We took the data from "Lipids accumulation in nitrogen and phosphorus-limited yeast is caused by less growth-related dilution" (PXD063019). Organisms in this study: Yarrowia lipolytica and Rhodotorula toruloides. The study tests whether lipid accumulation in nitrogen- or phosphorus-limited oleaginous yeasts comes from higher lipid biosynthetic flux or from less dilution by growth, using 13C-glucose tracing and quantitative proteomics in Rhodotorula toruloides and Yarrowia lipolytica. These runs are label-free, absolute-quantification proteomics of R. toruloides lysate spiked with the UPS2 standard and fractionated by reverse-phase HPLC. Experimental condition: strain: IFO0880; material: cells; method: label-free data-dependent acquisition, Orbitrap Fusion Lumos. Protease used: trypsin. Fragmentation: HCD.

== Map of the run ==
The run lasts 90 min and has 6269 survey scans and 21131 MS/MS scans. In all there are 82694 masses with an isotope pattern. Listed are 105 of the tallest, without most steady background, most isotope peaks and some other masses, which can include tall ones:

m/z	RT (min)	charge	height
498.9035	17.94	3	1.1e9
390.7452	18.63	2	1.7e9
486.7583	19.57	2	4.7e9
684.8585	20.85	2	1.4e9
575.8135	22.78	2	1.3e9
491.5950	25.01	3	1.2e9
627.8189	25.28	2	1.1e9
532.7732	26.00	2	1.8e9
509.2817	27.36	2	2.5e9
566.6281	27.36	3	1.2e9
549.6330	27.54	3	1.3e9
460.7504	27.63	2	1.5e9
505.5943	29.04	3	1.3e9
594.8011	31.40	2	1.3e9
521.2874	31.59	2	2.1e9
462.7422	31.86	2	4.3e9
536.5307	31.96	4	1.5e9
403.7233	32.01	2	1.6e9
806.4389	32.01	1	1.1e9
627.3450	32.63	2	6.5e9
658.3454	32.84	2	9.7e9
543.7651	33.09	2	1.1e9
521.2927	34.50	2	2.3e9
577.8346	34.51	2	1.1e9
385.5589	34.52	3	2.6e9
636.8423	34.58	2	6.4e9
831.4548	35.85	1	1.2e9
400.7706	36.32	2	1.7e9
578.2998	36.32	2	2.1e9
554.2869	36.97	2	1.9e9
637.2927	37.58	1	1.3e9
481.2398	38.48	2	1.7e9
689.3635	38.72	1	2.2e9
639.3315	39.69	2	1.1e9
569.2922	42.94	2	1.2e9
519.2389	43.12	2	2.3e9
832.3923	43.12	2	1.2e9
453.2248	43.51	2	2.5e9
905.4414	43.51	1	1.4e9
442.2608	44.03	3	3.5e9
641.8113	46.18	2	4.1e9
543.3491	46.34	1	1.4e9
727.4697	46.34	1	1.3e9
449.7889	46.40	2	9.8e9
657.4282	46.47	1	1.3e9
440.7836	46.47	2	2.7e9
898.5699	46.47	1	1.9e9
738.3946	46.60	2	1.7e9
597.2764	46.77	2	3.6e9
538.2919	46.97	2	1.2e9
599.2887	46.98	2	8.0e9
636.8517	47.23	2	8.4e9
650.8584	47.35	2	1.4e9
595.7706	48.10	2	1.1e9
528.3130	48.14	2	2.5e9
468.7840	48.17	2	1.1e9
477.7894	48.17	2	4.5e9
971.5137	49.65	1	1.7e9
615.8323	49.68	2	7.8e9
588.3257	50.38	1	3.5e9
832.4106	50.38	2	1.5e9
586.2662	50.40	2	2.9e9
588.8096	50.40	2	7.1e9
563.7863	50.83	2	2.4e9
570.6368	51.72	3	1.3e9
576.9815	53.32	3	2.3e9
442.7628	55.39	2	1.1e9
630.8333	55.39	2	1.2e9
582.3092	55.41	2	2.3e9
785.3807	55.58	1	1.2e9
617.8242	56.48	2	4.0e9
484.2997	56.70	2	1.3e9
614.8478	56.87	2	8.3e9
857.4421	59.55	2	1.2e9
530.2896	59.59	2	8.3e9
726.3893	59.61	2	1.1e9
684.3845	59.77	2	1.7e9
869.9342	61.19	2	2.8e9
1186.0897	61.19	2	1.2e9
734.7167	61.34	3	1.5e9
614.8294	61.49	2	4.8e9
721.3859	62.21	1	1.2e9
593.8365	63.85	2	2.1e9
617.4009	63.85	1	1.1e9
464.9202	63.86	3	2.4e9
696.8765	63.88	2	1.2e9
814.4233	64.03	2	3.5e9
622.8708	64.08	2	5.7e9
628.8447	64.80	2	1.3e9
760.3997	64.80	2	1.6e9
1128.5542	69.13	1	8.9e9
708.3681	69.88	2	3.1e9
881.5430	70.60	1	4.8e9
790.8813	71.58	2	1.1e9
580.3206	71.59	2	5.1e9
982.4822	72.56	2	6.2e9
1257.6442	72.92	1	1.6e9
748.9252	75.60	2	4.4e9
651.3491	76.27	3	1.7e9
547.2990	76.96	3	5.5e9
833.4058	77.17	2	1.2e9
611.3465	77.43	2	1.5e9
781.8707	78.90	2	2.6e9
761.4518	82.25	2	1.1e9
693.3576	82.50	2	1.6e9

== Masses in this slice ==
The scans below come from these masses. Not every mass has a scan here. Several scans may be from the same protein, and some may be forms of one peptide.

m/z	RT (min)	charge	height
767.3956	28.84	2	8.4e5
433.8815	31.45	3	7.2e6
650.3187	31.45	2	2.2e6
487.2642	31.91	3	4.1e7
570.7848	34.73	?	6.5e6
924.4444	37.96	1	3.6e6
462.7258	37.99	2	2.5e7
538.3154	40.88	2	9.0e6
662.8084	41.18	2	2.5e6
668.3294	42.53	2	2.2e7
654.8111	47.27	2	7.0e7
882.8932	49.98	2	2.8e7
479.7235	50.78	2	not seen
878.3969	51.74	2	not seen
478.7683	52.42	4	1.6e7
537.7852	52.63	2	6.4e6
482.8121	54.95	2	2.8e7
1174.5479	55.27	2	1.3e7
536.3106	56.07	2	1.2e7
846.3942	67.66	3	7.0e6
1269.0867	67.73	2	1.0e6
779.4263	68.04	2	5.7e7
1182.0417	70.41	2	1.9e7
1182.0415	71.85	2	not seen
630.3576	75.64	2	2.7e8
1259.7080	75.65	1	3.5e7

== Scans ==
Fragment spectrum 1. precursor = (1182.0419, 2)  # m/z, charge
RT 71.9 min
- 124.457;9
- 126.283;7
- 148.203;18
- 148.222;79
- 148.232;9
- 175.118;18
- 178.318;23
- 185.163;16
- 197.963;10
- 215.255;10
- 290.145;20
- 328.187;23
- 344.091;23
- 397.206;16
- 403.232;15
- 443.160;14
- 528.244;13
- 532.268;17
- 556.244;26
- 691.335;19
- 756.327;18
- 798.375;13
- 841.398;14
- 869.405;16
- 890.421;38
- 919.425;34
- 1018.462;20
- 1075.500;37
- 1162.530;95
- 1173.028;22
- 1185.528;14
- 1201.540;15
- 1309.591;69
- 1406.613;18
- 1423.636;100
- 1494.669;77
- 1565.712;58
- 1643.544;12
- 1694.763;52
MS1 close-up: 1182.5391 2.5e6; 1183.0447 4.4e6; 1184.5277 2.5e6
Peaks accounted for:
  175.118 y1 +R
  290.145 y2 +D
  403.232 y3 +I
  532.268 y4 +E
  890.421 y7 +TQE
  1018.462 y8 +Q
  1075.500 y9 +G
  1162.530 y10 +S
  1309.591 y11 +F
  1423.636 y12 +N
  1494.669 y13 +A
  1565.712 y14 +A
  1694.763 y15 +E
  328.187 b3 +IVD
  556.244 b4 +C[Nethylmaleimide]
  798.375 b6 +IE
  869.405 b7 +A
  1201.540 b10 +ANF
  1406.613 y12-17
  185.163 a2
  528.244 a4
  1173.028 parent-18^2
  344.091 internal DC[Nethylmaleimide]
  443.160 internal VDC[Nethylmaleimide]
Peptide candidates:
  IVDC[Nethylmaleimide]IEAANFSGQTQEEIDR	very strong
From: NADH:ubiquinone reductase (non-electrogenic) (RHTO0S_03e08020g, A0A061AL67)

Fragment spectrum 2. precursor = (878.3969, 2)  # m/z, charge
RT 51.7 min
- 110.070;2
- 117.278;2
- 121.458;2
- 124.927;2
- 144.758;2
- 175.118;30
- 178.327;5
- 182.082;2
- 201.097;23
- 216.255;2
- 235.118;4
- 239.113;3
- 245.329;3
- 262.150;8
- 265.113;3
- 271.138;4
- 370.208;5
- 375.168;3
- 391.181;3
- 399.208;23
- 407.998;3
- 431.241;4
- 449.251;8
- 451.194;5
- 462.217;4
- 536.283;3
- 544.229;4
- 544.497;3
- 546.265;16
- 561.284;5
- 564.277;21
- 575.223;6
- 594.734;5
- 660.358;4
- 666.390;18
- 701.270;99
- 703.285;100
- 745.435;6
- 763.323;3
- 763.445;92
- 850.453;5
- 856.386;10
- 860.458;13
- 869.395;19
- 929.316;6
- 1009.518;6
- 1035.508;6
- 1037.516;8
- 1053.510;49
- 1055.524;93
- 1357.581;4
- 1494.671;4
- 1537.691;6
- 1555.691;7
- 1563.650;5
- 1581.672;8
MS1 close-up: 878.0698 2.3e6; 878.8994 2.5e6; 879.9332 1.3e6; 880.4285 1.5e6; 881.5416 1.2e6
Peaks accounted for: no ion series assigned
Peptide candidates: unidentified

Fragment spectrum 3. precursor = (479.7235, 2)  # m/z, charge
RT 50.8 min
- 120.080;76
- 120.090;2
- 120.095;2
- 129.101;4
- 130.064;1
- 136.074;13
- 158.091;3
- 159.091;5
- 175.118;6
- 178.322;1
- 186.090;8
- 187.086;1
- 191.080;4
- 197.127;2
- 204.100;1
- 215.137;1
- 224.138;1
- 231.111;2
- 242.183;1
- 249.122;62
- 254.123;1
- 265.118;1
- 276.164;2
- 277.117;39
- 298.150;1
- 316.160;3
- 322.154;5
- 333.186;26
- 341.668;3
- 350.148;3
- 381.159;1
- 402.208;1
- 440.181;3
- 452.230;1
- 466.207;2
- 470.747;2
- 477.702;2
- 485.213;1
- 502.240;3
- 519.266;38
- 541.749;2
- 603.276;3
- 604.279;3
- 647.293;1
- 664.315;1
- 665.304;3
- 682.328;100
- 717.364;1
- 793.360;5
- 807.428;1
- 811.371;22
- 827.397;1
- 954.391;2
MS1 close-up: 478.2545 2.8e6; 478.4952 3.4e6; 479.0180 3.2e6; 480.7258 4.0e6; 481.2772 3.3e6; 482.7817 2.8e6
Peaks accounted for:
  175.118 y1 +R
  276.164 y2 +T
  333.186 y3 +G
  519.266 y4 +W
  682.328 y5 +Y
  341.668 y5^2
  811.371 y6 +E
  277.117 b2 +FE
  440.181 b3 +Y
  158.091 y1-17
  316.160 y3-17
  502.240 y4-17
  664.315 y5-18
  665.304 y5-17
  793.360 y6-18
  249.122 a2
  322.154 internal YW-28
  350.148 internal YW
  120.080 imm. F
  136.074 imm. Y
  159.091 imm. W
Peptide candidates:
  FEYWGTR	very strong
From: Ribosomal protein L16p/L10e-domain containing protein (AAT19DRAFT_13318, A0A2T0AE58)

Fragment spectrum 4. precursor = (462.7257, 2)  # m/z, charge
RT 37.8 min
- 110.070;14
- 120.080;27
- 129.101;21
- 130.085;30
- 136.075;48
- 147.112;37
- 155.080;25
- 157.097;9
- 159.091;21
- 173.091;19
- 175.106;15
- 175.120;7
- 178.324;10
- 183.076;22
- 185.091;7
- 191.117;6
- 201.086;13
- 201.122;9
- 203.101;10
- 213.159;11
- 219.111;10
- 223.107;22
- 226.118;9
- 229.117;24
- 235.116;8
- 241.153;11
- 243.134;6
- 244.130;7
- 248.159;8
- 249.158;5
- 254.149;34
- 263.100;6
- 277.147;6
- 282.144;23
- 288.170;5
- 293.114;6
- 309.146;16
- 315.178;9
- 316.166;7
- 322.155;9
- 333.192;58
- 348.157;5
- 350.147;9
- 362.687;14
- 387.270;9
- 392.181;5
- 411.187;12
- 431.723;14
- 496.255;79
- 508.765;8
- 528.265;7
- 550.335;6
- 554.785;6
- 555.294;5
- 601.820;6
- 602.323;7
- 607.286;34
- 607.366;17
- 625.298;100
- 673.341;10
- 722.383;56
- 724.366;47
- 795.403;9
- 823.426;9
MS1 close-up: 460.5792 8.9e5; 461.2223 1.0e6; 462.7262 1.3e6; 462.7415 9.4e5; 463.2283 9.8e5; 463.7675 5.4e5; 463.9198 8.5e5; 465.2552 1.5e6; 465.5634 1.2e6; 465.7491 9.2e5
Peaks accounted for:
  147.112 y1 +K
  333.192 y2 +W
  496.255 y3 +Y
  625.298 y4 +E
  724.366 y5 +V
  362.687 y5^2
  795.403 y6 +A
  201.086 b2 +EA
  129.101 y1-18
  130.085 y1-17
  316.166 y2-17
  607.286 y4-18
  183.076 b2-18
  282.144 b3-18
  411.187 b4-18
  173.091 a2
  201.122 internal VE-28
  229.117 internal VE
  293.114 internal EY
  322.155 internal YW-28
  350.147 internal YW
  392.181 internal VEY
  136.075 imm. Y
  159.091 imm. W
Peptide candidates:
  EAVEYWK	very strong
From: Fucosyltransferase (FGENESH: predicted gene_14.193, A0A0K3CQ40)

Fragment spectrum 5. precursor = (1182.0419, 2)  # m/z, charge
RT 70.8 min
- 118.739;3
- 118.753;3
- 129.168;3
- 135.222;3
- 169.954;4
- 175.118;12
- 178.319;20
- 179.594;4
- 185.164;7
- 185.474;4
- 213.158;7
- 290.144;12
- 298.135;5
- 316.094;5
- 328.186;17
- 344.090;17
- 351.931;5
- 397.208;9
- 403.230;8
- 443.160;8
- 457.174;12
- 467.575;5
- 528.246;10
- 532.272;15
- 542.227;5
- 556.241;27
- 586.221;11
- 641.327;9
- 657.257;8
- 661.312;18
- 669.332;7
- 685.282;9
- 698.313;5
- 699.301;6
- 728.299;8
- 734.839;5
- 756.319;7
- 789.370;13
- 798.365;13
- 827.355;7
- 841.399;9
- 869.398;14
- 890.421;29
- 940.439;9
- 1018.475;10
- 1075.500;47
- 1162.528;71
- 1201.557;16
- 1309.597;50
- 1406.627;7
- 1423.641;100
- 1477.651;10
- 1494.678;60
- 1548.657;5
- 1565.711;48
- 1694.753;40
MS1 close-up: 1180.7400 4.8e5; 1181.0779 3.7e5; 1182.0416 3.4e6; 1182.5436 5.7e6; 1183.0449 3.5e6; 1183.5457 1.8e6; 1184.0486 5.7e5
The same precursor as scan 1. The peaks in common include that scan's y8, y9, y10, y11, y12, y13, y14 and y15.
Peaks accounted for:
  175.118 y1 +R
  290.144 y2 +D
  403.230 y3 +I
  532.272 y4 +E
  661.312 y5 +E
  789.370 y6 +Q
  890.421 y7 +T
  1018.475 y8 +Q
  1075.500 y9 +G
  1162.528 y10 +S
  1309.597 y11 +F
  1423.641 y12 +N
  1494.678 y13 +A
  1565.711 y14 +A
  1694.753 y15 +E
  213.158 b2 +IV
  328.186 b3 +D
  556.241 b4 +C[Nethylmaleimide]
  669.332 b5 +I
  798.365 b6 +E
  869.398 b7 +A
  940.439 b8 +A
  1201.557 b10 +NF
  1477.651 y13-17
  185.164 a2
  528.246 a4
  641.327 a5
  316.094 internal DC[Nethylmaleimide]-28
  344.090 internal DC[Nethylmaleimide]
  443.160 internal VDC[Nethylmaleimide]
  457.174 internal DC[Nethylmaleimide]I
  542.227 internal C[Nethylmaleimide]IEA
Peptide candidates:
  IVDC[Nethylmaleimide]IEAANFSGQTQEEIDR	very strong
From: NADH:ubiquinone reductase (non-electrogenic) (RHTO0S_03e08020g, A0A061AL67)

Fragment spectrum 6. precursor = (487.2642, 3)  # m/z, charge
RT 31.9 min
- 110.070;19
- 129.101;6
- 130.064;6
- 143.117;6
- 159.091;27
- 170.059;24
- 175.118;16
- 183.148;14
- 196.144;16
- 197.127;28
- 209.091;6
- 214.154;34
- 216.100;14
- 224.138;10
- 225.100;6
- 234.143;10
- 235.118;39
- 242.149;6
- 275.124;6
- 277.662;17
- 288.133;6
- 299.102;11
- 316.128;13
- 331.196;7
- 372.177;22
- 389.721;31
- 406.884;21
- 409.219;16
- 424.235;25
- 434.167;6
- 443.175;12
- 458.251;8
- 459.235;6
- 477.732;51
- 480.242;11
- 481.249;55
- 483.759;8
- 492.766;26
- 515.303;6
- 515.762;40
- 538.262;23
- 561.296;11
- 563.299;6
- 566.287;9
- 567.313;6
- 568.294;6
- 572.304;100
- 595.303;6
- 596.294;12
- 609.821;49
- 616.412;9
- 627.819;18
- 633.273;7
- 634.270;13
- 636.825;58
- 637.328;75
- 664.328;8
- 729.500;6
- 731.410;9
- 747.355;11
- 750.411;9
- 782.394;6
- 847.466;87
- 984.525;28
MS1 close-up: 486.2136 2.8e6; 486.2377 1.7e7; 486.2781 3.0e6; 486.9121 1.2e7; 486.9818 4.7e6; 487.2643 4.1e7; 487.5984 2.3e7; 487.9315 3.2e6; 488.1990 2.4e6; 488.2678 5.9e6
Peaks accounted for:
  175.118 y1 +R
  409.219 y3 +YA
  538.262 y4 +E
  637.328 y5 +V
  750.411 y6 +I
  847.466 y7 +P
  424.235 y7^2
  984.525 y8 +H
  492.766 y8^2
  561.296 y9^2 +H
  609.821 y10^2 +P
  406.884 y10^3
  242.149 b2 +QL
  483.759 y8-18^2
  224.138 b2-18
  458.251 b4-18
  459.235 b4-17
  595.303 b5-18
  596.294 b5-17
  214.154 a2
  372.177 internal PHH
  110.070 imm. H
Peptide candidates:
  QLPHHPIVEYAR	very strong
From: Fucosyltransferase (FGENESH: predicted gene_14.193, A0A0K3CQ40)

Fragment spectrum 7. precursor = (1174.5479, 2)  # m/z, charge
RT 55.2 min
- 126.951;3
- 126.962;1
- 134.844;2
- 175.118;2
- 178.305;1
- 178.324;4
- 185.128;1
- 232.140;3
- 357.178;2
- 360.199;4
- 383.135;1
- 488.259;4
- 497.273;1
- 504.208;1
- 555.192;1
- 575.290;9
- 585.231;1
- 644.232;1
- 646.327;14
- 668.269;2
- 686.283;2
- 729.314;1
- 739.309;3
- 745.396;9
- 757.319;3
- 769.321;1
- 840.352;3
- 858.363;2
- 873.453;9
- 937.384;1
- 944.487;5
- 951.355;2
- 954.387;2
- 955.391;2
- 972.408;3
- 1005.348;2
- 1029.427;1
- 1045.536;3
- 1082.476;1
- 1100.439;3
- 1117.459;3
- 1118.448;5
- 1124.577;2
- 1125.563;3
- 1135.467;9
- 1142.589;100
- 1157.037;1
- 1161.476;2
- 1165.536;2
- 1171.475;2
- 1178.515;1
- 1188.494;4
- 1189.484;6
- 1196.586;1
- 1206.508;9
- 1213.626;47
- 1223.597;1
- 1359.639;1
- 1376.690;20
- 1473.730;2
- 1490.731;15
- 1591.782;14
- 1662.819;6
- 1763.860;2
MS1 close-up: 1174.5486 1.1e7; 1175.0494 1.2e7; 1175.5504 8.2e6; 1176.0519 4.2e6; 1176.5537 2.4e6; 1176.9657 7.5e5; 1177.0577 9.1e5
Peaks accounted for:
  175.118 y1 +R
  232.140 y2 +G
  360.199 y3 +Q
  488.259 y4 +Q
  575.290 y5 +S
  646.327 y6 +A
  745.396 y7 +V
  873.453 y8 +Q
  944.487 y9 +A
  1045.536 y10 +T
  1142.589 y11 +P
  1213.626 y12 +A
  1376.690 y13 +Y
  1490.731 y14 +N
  1591.782 y15 +T
  1662.819 y16 +A
  1763.860 y17 +T
  185.128 b2 +AL
  357.178 b4 +GD
  585.231 b5 +C[Nethylmaleimide]
  686.283 b6 +T
  757.319 b7 +A
  858.363 b8 +T
  972.408 b9 +N
  1135.467 b10 +Y
  1206.508 b11 +A
  1124.577 y11-18
  1125.563 y11-17
  668.269 b6-18
  739.309 b7-18
  840.352 b8-18
  1117.459 b10-18
  1118.448 b10-17
  1188.494 b11-18
  1189.484 b11-17
  1178.515 a11
  1165.536 parent-18^2
  497.273 internal PTAQV
Peptide candidates:
  ALGDC[Nethylmaleimide]TATNYAPTAQVASQQGR	very strong
From: NADH:ubiquinone reductase (non-electrogenic) (RHTO0S_03e08020g, A0A061AL67)

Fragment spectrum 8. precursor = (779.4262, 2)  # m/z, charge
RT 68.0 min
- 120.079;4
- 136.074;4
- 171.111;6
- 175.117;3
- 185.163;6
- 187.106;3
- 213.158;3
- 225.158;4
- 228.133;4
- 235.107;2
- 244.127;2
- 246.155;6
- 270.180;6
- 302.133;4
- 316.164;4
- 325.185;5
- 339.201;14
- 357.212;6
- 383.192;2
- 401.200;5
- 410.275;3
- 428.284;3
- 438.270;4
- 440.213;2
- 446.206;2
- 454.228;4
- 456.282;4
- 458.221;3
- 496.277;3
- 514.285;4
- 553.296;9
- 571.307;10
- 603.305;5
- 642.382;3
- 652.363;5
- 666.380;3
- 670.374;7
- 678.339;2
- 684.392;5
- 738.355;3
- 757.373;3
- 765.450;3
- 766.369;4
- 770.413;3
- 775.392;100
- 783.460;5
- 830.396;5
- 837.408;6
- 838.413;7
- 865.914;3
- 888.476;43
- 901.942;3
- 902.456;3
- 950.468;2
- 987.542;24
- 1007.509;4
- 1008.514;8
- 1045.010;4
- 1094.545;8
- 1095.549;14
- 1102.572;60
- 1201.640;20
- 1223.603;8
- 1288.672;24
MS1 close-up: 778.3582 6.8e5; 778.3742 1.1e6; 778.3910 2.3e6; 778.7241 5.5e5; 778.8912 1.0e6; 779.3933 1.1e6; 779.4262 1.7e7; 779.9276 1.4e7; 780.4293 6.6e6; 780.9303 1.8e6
Peaks accounted for:
  175.117 y1 +R
  678.339 y6
  775.392 y7 +P
  888.476 y8 +L
  987.542 y9 +V
  1102.572 y10 +D
  1201.640 y11 +V
  1288.672 y12 +S
  171.111 b2 +IG
  270.180 b3 +V
  357.212 b4 +S
  456.282 b5 +V
  571.307 b6 +D
  670.374 b7 +V
  783.460 b8 +L
  339.201 b4-18
  438.270 b5-18
  553.296 b6-18
  652.363 b7-18
  765.450 b8-18
  428.284 a5
  642.382 a7
  770.413 parent-18^2
  185.163 internal VL-28
  187.106 internal VS
  213.158 internal VL
  244.127 internal GVS
  302.133 internal SVD
  401.200 internal VSVD
Peptide candidates:
  IGVSVDVLPSSEISR	very strong
From: BY PROTMAP: gi|472581022|gb|EMS18783.1| SUMO-activating enzyme subunit 1 [Rhodosporidium toruloides NP11] gi|647402747|emb|CDR48963.1| RHTO0S21e02630g1_1 [Rhodosporidium toruloides] (FGENESH: predicted gene_9.4, A0A0K3CJH2)

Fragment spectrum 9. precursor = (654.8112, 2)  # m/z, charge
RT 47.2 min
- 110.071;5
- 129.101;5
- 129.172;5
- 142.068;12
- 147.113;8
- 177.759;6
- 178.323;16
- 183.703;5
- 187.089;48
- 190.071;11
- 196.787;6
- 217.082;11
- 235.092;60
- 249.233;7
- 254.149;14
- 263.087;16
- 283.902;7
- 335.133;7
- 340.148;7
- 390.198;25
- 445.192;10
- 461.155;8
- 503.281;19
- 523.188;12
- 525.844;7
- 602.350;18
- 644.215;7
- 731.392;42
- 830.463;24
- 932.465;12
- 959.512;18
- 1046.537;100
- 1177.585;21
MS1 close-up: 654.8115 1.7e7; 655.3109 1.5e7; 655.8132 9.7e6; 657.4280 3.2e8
Peaks accounted for:
  147.113 y1 +K
  390.198 y3 +NE
  503.281 y4 +I
  602.350 y5 +V
  731.392 y6 +E
  830.463 y7 +V
  959.512 y8 +E
  1046.537 y9 +S
  1177.585 y10 +M
  263.087 b2 +MM
  129.101 y1-18
  461.155 b4-18
  235.092 a2
  217.082 internal SE
  445.192 internal SEVE
Peptide candidates:
  MMSEVEVINEK	very strong
From: Tr-type G domain-containing protein (AAT19DRAFT_13326, A0A2T0AE85)

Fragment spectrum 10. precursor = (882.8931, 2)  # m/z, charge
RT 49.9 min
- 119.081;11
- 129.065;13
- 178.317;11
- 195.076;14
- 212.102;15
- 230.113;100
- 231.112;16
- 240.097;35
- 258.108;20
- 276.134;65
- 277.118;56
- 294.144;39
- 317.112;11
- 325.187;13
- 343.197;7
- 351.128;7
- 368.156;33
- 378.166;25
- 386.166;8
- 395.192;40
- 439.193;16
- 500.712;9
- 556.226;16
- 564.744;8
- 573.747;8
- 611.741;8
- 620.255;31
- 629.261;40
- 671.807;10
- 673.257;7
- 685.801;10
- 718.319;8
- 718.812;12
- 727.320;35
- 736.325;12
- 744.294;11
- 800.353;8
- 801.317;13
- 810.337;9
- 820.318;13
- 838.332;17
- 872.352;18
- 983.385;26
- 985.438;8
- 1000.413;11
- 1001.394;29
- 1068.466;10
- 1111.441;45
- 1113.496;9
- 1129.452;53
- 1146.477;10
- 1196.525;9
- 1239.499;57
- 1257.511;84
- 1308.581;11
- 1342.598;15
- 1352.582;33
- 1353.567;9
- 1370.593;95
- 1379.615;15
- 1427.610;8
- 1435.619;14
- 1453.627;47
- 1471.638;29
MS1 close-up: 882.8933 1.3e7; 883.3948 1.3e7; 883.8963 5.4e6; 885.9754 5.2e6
Peaks accounted for:
  294.144 y2 +QF
  395.192 y3 +T
  1308.581 y10
  1379.615 y11 +A
  258.108 b2 +EQ
  386.166 b3 +Q
  838.332 b7
  1001.394 b8 +Y
  1129.452 b9 +Q
  1257.511 b10 +Q
  629.261 b10^2
  1370.593 b11 +I
  685.801 b11^2
  1471.638 b12 +T
  736.325 b12^2
  800.353 b13^2 +Q
  276.134 y2-18
  277.118 y2-17
  378.166 y3-17
  240.097 b2-18
  368.156 b3-18
  439.193 b4-18
  820.318 b7-18
  983.385 b8-18
  1111.441 b9-18
  556.226 b9-18^2
  1239.499 b10-18
  620.255 b10-18^2
  1352.582 b11-18
  1353.567 b11-17
  1453.627 b12-18
  727.320 b12-18^2
  230.113 a2
  810.337 a7
  1342.598 a11
  325.187 internal QIT-18
  343.197 internal QIT
Peptide candidates:
  EQQADEHYQQITQF	very strong
From: Eukaryotic translation initiation factor 2 subunit gamma (FGENESH: predicted gene_11.65, A0A061B552)

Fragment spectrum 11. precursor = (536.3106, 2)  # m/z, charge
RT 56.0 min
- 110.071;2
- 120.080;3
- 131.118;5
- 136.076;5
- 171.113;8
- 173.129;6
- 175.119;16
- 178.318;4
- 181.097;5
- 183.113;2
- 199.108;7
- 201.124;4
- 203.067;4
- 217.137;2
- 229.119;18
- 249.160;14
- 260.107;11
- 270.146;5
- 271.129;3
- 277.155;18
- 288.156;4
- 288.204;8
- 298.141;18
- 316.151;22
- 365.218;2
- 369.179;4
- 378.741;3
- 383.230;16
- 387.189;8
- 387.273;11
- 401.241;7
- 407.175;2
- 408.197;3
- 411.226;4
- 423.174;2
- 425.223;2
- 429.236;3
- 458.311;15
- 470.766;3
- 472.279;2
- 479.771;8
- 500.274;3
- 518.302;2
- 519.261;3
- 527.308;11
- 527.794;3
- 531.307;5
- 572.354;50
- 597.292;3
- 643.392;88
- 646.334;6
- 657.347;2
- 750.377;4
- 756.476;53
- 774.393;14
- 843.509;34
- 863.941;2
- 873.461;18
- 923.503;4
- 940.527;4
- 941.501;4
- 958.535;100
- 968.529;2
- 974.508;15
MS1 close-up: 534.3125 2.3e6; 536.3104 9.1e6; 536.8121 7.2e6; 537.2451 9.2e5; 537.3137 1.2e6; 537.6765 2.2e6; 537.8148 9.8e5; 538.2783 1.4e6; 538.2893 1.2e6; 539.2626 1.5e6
Peaks accounted for:
  175.119 y1 +R
  288.204 y2 +I
  387.273 y3 +V
  458.311 y4 +A
  572.354 y5 +N
  643.392 y6 +A
  756.476 y7 +L
  378.741 y7^2
  843.509 y8 +S
  958.535 y9 +D
  479.771 y9^2
  229.119 b2 +LD
  316.151 b3 +S
  429.236 b4 +L
  500.274 b5 +A
  940.527 y9-18
  941.501 y9-17
  470.766 y9-18^2
  298.141 b3-18
  411.226 b4-18
  597.292 b6-17
  201.124 a2
  288.156 a3
  401.241 a4
  472.279 a5
  527.308 parent-18^2
  171.113 internal AV
  203.067 internal DS
  387.189 internal DSLA
Peptide candidates:
  LDSLANAVIR	very strong
From: NADH:ubiquinone reductase (non-electrogenic) (RHTO0S_03e08020g, A0A061AL67)

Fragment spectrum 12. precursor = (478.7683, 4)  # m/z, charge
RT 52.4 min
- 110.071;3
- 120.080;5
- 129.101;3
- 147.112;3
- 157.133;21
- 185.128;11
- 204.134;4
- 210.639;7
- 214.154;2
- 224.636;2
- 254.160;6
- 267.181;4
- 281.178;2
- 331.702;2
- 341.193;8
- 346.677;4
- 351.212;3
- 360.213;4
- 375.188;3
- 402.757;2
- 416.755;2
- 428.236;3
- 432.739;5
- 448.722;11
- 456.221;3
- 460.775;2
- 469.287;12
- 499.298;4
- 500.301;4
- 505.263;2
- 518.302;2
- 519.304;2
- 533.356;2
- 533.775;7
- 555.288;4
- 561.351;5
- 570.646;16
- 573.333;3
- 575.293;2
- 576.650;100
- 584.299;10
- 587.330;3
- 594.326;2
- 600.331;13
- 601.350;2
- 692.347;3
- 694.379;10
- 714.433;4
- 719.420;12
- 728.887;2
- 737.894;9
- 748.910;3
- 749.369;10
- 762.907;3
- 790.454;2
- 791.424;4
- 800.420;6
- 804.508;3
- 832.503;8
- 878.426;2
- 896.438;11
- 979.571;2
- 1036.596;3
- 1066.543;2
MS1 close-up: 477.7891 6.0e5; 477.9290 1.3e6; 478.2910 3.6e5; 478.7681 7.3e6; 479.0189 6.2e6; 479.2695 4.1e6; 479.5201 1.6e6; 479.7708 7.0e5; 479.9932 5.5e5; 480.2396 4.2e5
Peaks accounted for:
  147.112 y1 +K
  204.134 y2 +G
  341.193 y3 +H
  456.221 y4 +D
  555.288 y5 +V
  692.347 y6 +H
  346.677 y6^2
  749.369 y7 +G
  375.188 y7^2
  896.438 y8 +F
  448.722 y8^2
  505.263 y9^2 +I
  1066.543 y10 +G
  533.775 y10^2
  584.299 y11^2 +T
  737.894 y14^2 +PPI
  576.650 y16^3 +PR
  432.739 y16^4
  600.331 y17^3 +A
  185.128 b2 +LA
  129.101 y1-18
  878.426 y8-18
  575.293 y11-18^2
  728.887 y14-18^2
  210.639 b4-18^2
  500.301 b10-17^2
  157.133 a2
  254.160 internal PR
  351.212 internal PRP
  561.351 internal PRPPI
  110.071 imm. H
  120.080 imm. F
Peptide candidates:
  LAPRPPITGIFGHVDHGK	very strong
From: Tr-type G domain-containing protein (AAT19DRAFT_13326, A0A2T0AE85)

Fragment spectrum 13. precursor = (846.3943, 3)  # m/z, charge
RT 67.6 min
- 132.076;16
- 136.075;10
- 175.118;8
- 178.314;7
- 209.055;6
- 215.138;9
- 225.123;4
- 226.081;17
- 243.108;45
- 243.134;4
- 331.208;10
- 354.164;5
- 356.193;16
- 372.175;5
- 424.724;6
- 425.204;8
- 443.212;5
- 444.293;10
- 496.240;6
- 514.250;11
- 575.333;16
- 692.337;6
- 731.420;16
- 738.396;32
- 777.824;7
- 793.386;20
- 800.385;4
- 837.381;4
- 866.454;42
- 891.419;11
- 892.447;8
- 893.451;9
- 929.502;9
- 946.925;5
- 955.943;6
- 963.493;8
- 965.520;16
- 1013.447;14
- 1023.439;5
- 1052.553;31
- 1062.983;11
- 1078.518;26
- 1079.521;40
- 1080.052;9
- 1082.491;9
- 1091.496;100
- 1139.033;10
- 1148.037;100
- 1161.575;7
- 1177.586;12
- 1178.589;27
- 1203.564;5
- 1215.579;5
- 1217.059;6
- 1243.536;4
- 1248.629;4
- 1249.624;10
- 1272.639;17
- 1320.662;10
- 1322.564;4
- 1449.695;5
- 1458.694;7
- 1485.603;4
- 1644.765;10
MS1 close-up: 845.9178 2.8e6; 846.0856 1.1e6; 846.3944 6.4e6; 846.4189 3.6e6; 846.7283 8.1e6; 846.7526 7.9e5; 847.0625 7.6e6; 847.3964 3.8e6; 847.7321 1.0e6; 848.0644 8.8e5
Peaks accounted for:
  175.118 y1 +R
  331.208 y3 +GV
  444.293 y4 +L
  575.333 y5 +M
  738.396 y6 +Y
  866.454 y7 +Q
  965.520 y8 +V
  1052.553 y9 +S
  1272.639 y11 +GY
  1458.694 y13 +GE
  1644.765 y15 +GE
  891.419 y16^2 +H
  955.943 y17^2 +E
  1013.447 y18^2 +D
  1062.983 y19^2 +V
  1091.496 y20^2 +G
  1148.037 y21^2 +L
  243.108 b2 +NQ
  356.193 b3 +L
  1322.564 b13
  692.337 y12-18^2
  946.925 y17-18^2
  1082.491 y20-18^2
  1139.033 y21-18^2
  1203.564 y22-17^2
  226.081 b2-17
  777.824 b15-18^2
  136.075 imm. Y
Peptide candidates:
  NQLGVDEHGEGEGYSVQYMLGVR	very strong
From: RHTO0S17e00782g1_1 (RHTO0S_17e00782g, A0A061BED6)
Another precursor seems to contribute: EIEAAVDAVTTADVMR, 2+, precursor 845.92. Ions: b2 243.134, b3 372.175, b4 443.212, b5 514.250, y7 793.386, y9 963.493, y10 1078.518, y11 1177.586, y12 1248.629

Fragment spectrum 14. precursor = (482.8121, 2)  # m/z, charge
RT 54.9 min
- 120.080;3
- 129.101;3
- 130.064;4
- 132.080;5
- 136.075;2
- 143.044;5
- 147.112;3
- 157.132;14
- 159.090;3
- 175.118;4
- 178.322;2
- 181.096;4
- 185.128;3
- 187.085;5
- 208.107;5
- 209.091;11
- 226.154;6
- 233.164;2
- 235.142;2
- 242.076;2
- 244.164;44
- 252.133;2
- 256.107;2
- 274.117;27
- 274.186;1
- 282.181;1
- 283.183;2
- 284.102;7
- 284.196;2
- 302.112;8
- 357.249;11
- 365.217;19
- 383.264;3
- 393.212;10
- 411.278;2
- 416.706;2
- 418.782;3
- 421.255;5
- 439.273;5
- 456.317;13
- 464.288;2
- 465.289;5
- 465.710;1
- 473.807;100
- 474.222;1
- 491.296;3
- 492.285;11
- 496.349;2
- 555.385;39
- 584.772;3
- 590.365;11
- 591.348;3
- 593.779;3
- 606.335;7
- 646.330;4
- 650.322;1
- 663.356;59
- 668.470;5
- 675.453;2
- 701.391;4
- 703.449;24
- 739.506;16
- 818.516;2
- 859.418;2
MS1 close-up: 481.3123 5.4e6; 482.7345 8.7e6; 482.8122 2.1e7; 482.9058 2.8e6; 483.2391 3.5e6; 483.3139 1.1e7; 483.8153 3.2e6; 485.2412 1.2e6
Peaks accounted for:
  147.112 y1 +K
  244.164 y2 +P
  357.249 y3 +L
  456.317 y4 +V
  555.385 y5 +V
  668.470 y6 +I
  739.506 y7 +A
  418.782 y8^2 +P
  818.516 b8
  129.101 y1-18
  226.154 y2-18
  208.107 b2-18
  209.091 b2-17
  393.212 b4-17
  491.296 b5-18
  492.285 b5-17
  590.365 b6-18
  591.348 b6-17
  703.449 b7-18
  473.807 parent-18^2
  157.132 internal AI-28
  185.128 internal AI
  282.181 internal PAI
  284.196 internal AIV
  383.264 internal AIVV
Peptide candidates:
  QPAIVVLPK	very strong
From: BY PROTMAP: gi|472583352|gb|EMS20995.1| SNF3 family helicase/atpase [Rhodosporidium toruloides NP11] gi|647401772|emb|CDR48127.1| RHTO0S16e01838g1_1 [Rhodosporidium toruloides] (FGENESH: predicted gene_2.250, A0A0K3C9L0)

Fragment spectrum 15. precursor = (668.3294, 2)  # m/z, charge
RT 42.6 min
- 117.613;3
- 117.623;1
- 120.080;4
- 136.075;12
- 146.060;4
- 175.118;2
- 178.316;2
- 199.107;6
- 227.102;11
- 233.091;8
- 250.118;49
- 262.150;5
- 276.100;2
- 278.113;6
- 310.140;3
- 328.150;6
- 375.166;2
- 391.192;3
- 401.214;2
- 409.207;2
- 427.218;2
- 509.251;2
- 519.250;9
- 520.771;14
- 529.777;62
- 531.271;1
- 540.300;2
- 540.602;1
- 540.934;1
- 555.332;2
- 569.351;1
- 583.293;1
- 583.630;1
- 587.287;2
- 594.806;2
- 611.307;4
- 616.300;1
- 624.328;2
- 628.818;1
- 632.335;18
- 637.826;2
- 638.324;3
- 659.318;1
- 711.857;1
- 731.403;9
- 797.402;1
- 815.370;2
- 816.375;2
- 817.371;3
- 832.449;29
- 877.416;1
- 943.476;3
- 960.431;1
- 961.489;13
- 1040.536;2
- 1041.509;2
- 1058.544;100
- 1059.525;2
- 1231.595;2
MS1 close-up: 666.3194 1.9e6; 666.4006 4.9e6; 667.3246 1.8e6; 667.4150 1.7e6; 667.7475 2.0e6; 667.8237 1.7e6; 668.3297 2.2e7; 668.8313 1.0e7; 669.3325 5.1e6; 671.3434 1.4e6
Peaks accounted for:
  175.118 y1 +R
  262.150 y2 +S
  391.192 y3 +E
  519.250 y4 +Q
  632.335 y5 +L
  731.403 y6 +V
  832.449 y7 +T
  961.489 y8 +E
  1058.544 y9 +P
  529.777 y9^2
  611.307 y10^2 +Y
  278.113 b2 +NY
  375.166 b3 +P
  943.476 y8-18
  1040.536 y9-18
  1041.509 y9-17
  520.771 y9-18^2
  250.118 a2
  659.318 parent-18^2
  199.107 internal PE-28
  227.102 internal PE
  310.140 internal PET-18
  328.150 internal PET
  427.218 internal PETV
  540.300 internal PETVL
  136.075 imm. Y
Peptide candidates:
  NYPETVLQESR	very strong
From: tRNA-splicing endonuclease subunit Sen34 (FGENESH: predicted gene_7.242, A0A0K3CLB9)

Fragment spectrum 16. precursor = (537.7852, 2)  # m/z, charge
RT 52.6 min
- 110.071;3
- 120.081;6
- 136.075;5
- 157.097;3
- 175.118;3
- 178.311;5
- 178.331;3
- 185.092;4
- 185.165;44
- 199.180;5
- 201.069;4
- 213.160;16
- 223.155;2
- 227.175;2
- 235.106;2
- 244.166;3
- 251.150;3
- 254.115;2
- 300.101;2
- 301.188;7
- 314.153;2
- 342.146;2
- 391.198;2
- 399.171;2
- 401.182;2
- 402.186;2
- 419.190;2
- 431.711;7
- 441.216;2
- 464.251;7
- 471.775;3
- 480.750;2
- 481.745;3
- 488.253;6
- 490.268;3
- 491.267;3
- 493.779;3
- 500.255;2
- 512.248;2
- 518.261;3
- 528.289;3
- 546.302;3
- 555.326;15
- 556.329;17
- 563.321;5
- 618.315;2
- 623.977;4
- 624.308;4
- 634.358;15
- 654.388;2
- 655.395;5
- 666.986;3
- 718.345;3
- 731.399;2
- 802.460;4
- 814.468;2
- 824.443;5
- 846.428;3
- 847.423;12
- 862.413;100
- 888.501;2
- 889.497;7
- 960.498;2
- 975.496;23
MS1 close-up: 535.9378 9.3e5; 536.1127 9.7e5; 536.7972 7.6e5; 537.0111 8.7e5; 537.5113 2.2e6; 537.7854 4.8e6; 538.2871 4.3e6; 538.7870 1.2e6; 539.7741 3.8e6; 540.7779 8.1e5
Peaks accounted for:
  244.166 y2 +PK
  301.188 y3 +G
  464.251 y4 +Y
  563.321 y5 +V
  634.358 y6 +A
  862.413 y7 +C[Nethylmaleimide]
  431.711 y7^2
  975.496 y8 +L
  488.253 y8^2
  213.160 b2 +VL
  441.216 b3 +C[Nethylmaleimide]
  185.165 a2
  300.101 internal C[Nethylmaleimide]A
  314.153 internal LC[Nethylmaleimide]-28
  342.146 internal LC[Nethylmaleimide]
  391.198 internal AVYG
  399.171 internal C[Nethylmaleimide]AV
  136.075 imm. Y
Peptide candidates:
  VLC[Nethylmaleimide]AVYGPK	very strong
From: mRNA transport regulator 3 (FGENESH: predicted gene_2.71, A0A0K3CCZ3)

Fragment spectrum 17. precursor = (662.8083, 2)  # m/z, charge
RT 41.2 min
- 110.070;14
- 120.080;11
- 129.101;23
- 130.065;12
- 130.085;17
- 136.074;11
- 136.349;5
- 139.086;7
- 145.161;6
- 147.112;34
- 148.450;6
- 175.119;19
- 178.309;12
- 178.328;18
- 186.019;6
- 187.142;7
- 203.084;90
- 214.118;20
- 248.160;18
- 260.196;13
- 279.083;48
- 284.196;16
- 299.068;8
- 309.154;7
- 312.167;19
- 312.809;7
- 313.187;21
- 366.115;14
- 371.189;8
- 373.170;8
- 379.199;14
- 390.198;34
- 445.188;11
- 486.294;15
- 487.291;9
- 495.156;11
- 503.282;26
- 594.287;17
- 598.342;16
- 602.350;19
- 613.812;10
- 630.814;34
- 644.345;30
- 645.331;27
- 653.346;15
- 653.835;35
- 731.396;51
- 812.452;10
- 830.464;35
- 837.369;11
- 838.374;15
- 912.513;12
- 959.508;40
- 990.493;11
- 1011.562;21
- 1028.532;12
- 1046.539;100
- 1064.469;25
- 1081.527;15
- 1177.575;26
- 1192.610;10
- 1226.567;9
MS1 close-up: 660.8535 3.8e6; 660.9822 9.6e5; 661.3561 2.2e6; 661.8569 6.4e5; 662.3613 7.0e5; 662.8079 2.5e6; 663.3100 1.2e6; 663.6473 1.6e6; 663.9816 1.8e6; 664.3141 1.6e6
Relative to scan 9, the neutral mass is about 15.99 Da heavier. The peaks in common include that scan's y3, y4, y5, y6, y7, y8, y9 and y10. Moved by the same mass: that scan's b2 to 279.083.
Peaks accounted for:
  147.112 y1 +K
  390.198 y3 +NE
  503.282 y4 +I
  602.350 y5 +V
  731.396 y6 +E
  830.464 y7 +V
  959.508 y8 +E
  1046.539 y9 +S
  1177.575 y10 +M
  279.083 b2 +M[Oxidation]M
  366.115 b3 +S
  495.156 b4 +E
  129.101 y1-18
  130.085 y1-17
  373.170 y3-17
  812.452 y7-18
  1028.532 y9-18
  630.814 parent-64^2
Peptide candidates:
  M[Oxidation]MSEVEVINEK	strong
  MM[Oxidation]SEVEVINEK	very weak
The site of the modification is ambiguous.
From: Tr-type G domain-containing protein (AAT19DRAFT_13326, A0A2T0AE85)

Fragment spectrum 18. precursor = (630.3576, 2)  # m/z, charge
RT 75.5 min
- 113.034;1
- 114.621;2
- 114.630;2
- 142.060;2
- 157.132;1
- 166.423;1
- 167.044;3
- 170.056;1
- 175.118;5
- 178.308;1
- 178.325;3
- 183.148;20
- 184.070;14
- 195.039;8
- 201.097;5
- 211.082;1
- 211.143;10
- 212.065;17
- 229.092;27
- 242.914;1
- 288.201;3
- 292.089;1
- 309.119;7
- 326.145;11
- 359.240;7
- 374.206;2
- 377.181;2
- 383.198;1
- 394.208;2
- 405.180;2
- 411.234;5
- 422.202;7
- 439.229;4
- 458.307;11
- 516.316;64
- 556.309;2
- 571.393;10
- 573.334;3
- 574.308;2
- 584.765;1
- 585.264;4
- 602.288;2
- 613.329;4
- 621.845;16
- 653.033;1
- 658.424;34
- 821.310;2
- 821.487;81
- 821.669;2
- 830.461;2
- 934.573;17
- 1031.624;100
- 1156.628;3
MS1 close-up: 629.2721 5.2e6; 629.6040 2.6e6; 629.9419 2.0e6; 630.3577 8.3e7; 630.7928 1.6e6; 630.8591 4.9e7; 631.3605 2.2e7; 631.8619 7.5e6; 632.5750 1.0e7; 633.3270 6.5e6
Peaks accounted for:
  175.118 y1 +R
  288.201 y2 +I
  359.240 y3 +A
  458.307 y4 +V
  571.393 y5 +L
  658.424 y6 +S
  821.487 y7 +Y
  934.573 y8 +I
  1031.624 y9 +P
  516.316 y9^2
  573.334 y10^2 +N
  229.092 b2 +NN
  326.145 b3 +P
  439.229 b4 +I
  602.288 b5 +Y
  211.082 b2-18
  212.065 b2-17
  309.119 b3-17
  422.202 b4-17
  585.264 b5-17
  201.097 a2
  411.234 a4
  621.845 parent-17^2
  183.148 internal PI-28
  211.143 internal PI
  374.206 internal PIY
Peptide candidates:
  NNPIYSLVAIR	very strong
From: Ribosomal protein S16-domain containing protein (FGENESH: predicted gene_13.244, A0A0K3CNJ8)

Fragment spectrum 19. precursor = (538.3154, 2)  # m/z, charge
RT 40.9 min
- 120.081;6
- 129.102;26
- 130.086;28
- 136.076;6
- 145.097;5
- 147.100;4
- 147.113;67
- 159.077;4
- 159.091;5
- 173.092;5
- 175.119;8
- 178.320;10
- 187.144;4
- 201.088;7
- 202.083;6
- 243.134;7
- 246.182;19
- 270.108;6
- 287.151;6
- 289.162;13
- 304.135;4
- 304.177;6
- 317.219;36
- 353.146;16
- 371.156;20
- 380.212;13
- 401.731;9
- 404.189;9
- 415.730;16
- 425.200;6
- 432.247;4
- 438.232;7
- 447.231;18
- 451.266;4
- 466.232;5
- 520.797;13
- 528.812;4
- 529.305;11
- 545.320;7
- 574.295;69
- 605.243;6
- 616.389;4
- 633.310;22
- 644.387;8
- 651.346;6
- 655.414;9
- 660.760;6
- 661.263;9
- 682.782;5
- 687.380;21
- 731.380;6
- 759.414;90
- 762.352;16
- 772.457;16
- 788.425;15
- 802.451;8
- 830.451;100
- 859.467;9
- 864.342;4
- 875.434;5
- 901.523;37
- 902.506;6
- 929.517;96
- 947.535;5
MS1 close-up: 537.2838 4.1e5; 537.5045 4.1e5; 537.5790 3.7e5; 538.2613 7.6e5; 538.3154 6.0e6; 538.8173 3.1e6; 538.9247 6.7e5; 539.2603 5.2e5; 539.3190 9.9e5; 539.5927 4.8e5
Peaks accounted for:
  147.113 y1 +K
  246.182 y2 +V
  317.219 y3 +A
  432.247 y4 +D
  772.457 y8
  304.177 b2 +FR
  545.320 b5 +GIA
  644.387 b6 +V
  759.414 b7 +D
  380.212 b7^2
  830.451 b8 +A
  415.730 b8^2
  929.517 b9 +V
  129.102 y1-18
  130.086 y1-17
  287.151 b2-17
  616.389 a6
  901.523 a9
  120.081 imm. F
Peptide candidates:
  FRGIAVDAVK	very strong
From: BY PROTMAP: gi|472581022|gb|EMS18783.1| SUMO-activating enzyme subunit 1 [Rhodosporidium toruloides NP11] gi|647402747|emb|CDR48963.1| RHTO0S21e02630g1_1 [Rhodosporidium toruloides] (FGENESH: predicted gene_9.4, A0A0K3CJH2)

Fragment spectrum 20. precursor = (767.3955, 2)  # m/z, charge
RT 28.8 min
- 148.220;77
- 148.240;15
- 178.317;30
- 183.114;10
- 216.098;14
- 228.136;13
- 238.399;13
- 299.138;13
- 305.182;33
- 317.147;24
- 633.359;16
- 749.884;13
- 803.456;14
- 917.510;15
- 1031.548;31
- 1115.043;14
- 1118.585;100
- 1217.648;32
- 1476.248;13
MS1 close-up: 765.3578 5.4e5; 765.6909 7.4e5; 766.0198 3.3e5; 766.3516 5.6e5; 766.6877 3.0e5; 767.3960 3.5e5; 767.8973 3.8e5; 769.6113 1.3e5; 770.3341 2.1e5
Peaks accounted for:
  305.182 y3 +ASK
  633.359 y6 +QTV
  803.456 y8 +AV
  917.510 y9 +N
  1031.548 y10 +N
  1118.585 y11 +S
  1217.648 y12 +V
  317.147 b3 +TSQ
  299.138 b3-18
  216.098 internal SQ
  228.136 internal QV
Peptide candidates:
  TSQVSNNAVQTVASK	very strong
From: Eukaryotic translation initiation factor 2 subunit gamma (FGENESH: predicted gene_11.65, A0A061B552)

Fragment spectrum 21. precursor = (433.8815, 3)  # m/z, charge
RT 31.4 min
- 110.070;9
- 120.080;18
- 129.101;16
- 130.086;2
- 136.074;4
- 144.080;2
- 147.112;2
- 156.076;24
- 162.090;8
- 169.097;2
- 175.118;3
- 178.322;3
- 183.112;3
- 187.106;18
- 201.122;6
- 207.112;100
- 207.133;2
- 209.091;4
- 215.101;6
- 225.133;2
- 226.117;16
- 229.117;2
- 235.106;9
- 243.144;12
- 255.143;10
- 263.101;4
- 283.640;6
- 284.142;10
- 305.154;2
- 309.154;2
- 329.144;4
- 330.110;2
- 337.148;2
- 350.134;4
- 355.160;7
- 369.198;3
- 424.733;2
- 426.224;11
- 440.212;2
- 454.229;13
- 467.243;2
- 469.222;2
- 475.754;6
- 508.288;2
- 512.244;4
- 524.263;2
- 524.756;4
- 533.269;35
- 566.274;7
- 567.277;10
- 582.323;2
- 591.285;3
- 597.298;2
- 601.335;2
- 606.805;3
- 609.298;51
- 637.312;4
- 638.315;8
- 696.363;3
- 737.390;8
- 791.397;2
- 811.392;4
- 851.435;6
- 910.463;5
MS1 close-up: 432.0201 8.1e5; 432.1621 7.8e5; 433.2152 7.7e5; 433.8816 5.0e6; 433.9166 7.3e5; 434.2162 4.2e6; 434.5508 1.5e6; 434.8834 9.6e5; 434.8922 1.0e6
Peaks accounted for:
  156.076 y1 +H
  255.143 y2 +V
  512.244 y5 +GAE
  609.298 y6 +P
  305.154 y6^2
  737.390 y7 +K
  369.198 y7^2
  851.435 y8 +N
  426.224 y8^2
  475.754 y9^2 +V
  533.269 y10^2 +D
  606.805 y11^2 +F
  235.106 b2 +SF
  350.134 b3 +D
  591.285 y6-18
  467.243 y9-17^2
  524.263 y10-18^2
  524.756 y10-17^2
  207.112 a2
  187.106 internal DV-28
  201.122 internal EV-28
  215.101 internal DV
  226.117 internal PGA
  229.117 internal EV
  243.144 internal NK
  263.101 internal FD
  329.144 internal DVN
  355.160 internal PGAE
  454.229 internal PGAEV
  110.070 imm. H
  120.080 imm. F
Peptide candidates:
  SFDVNKPGAEVH	very strong
From: Eukaryotic translation initiation factor 2 subunit gamma (FGENESH: predicted gene_11.65, A0A061B552)

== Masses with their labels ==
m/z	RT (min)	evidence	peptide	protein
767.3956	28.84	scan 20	TSQVSNNAVQTVASK	Eukaryotic translation initiation factor 2 subunit gamma (A0A061B552)
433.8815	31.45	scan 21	SFDVNKPGAEVH	Eukaryotic translation initiation factor 2 subunit gamma (A0A061B552)
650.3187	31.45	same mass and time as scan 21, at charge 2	SFDVNKPGAEVH	Eukaryotic translation initiation factor 2 subunit gamma (A0A061B552)
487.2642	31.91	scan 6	QLPHHPIVEYAR	Fucosyltransferase (A0A0K3CQ40)
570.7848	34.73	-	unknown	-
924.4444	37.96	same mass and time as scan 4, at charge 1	EAVEYWK	Fucosyltransferase (A0A0K3CQ40)
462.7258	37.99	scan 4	EAVEYWK	Fucosyltransferase (A0A0K3CQ40)
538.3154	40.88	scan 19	FRGIAVDAVK	BY PROTMAP: gi|472581022|gb|EMS18783.1| SUMO-activating enzyme subunit 1 [Rhodosporidium toruloides NP11] gi|647402747|emb|CDR48963.1| RHTO0S21e02630g1_1 [Rhodosporidium toruloides] (A0A0K3CJH2)
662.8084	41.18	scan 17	M[Oxidation]MSEVEVINEK (site uncertain)	Tr-type G domain-containing protein (A0A2T0AE85)
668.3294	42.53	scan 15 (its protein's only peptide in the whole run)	NYPETVLQESR	tRNA-splicing endonuclease subunit Sen34 (A0A0K3CLB9) (rests on one peptide)
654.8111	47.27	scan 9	MMSEVEVINEK	Tr-type G domain-containing protein (A0A2T0AE85)
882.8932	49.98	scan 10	EQQADEHYQQITQF	Eukaryotic translation initiation factor 2 subunit gamma (A0A061B552)
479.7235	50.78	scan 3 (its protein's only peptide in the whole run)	FEYWGTR	Ribosomal protein L16p/L10e-domain containing protein (A0A2T0AE58) (rests on one peptide)
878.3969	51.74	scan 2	unknown	-
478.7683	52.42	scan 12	LAPRPPITGIFGHVDHGK	Tr-type G domain-containing protein (A0A2T0AE85)
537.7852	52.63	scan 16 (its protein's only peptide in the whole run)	VLC[Nethylmaleimide]AVYGPK	mRNA transport regulator 3 (A0A0K3CCZ3) (rests on one peptide)
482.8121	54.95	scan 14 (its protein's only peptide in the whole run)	QPAIVVLPK	BY PROTMAP: gi|472583352|gb|EMS20995.1| SNF3 family helicase/atpase [Rhodosporidium toruloides NP11] gi|647401772|emb|CDR48127.1| RHTO0S16e01838g1_1 [Rhodosporidium toruloides] (A0A0K3C9L0) (rests on one peptide)
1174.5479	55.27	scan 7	ALGDC[Nethylmaleimide]TATNYAPTAQVASQQGR	NADH:ubiquinone reductase (non-electrogenic) (A0A061AL67)
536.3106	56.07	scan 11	LDSLANAVIR	NADH:ubiquinone reductase (non-electrogenic) (A0A061AL67)
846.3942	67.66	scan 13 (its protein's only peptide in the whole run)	NQLGVDEHGEGEGYSVQYMLGVR	RHTO0S17e00782g1_1 (A0A061BED6) (rests on one peptide)
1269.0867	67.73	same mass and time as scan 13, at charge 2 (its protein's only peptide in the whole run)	NQLGVDEHGEGEGYSVQYMLGVR	RHTO0S17e00782g1_1 (A0A061BED6) (rests on one peptide)
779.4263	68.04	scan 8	IGVSVDVLPSSEISR	BY PROTMAP: gi|472581022|gb|EMS18783.1| SUMO-activating enzyme subunit 1 [Rhodosporidium toruloides NP11] gi|647402747|emb|CDR48963.1| RHTO0S21e02630g1_1 [Rhodosporidium toruloides] (A0A0K3CJH2)
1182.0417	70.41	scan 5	IVDC[Nethylmaleimide]IEAANFSGQTQEEIDR	NADH:ubiquinone reductase (non-electrogenic) (A0A061AL67)
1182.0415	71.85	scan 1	IVDC[Nethylmaleimide]IEAANFSGQTQEEIDR	NADH:ubiquinone reductase (non-electrogenic) (A0A061AL67)
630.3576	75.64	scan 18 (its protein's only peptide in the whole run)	NNPIYSLVAIR	Ribosomal protein S16-domain containing protein (A0A0K3CNJ8) (rests on one peptide)
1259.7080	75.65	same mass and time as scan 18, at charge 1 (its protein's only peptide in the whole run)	NNPIYSLVAIR	Ribosomal protein S16-domain containing protein (A0A0K3CNJ8) (rests on one peptide)

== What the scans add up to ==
- Scans 1, 5, 7 and 11: 3 peptides of NADH:ubiquinone reductase (non-electrogenic) (RHTO0S_03e08020g, A0A061AL67). These scans cover residues 288-307, 456-477 and 509-518 of its 597 residues.
- Scans 4 and 6: 2 peptides of Fucosyltransferase (FGENESH: predicted gene_14.193, A0A0K3CQ40). These scans cover residues 453-459 and 830-841 of its 883 residues.
- Scans 8 and 19: 2 peptides of BY PROTMAP: gi|472581022|gb|EMS18783.1| SUMO-activating enzyme subunit 1 [Rhodosporidium toruloides NP11] gi|647402747|emb|CDR48963.1| RHTO0S21e02630g1_1 [Rhodosporidium toruloides] (FGENESH: predicted gene_9.4, A0A0K3CJH2). These scans cover residues 45-54 and 266-280 of its 335 residues.
- Scans 9, 12 and 17: 2 peptides of Tr-type G domain-containing protein (AAT19DRAFT_13326, A0A2T0AE85). These scans cover residues 395-412 and 699-709 of its 965 residues.
- Scans 10, 20 and 21: 3 peptides of Eukaryotic translation initiation factor 2 subunit gamma (FGENESH: predicted gene_11.65, A0A061B552). These scans cover residues 31-45, 231-244 and 295-306 of its 503 residues.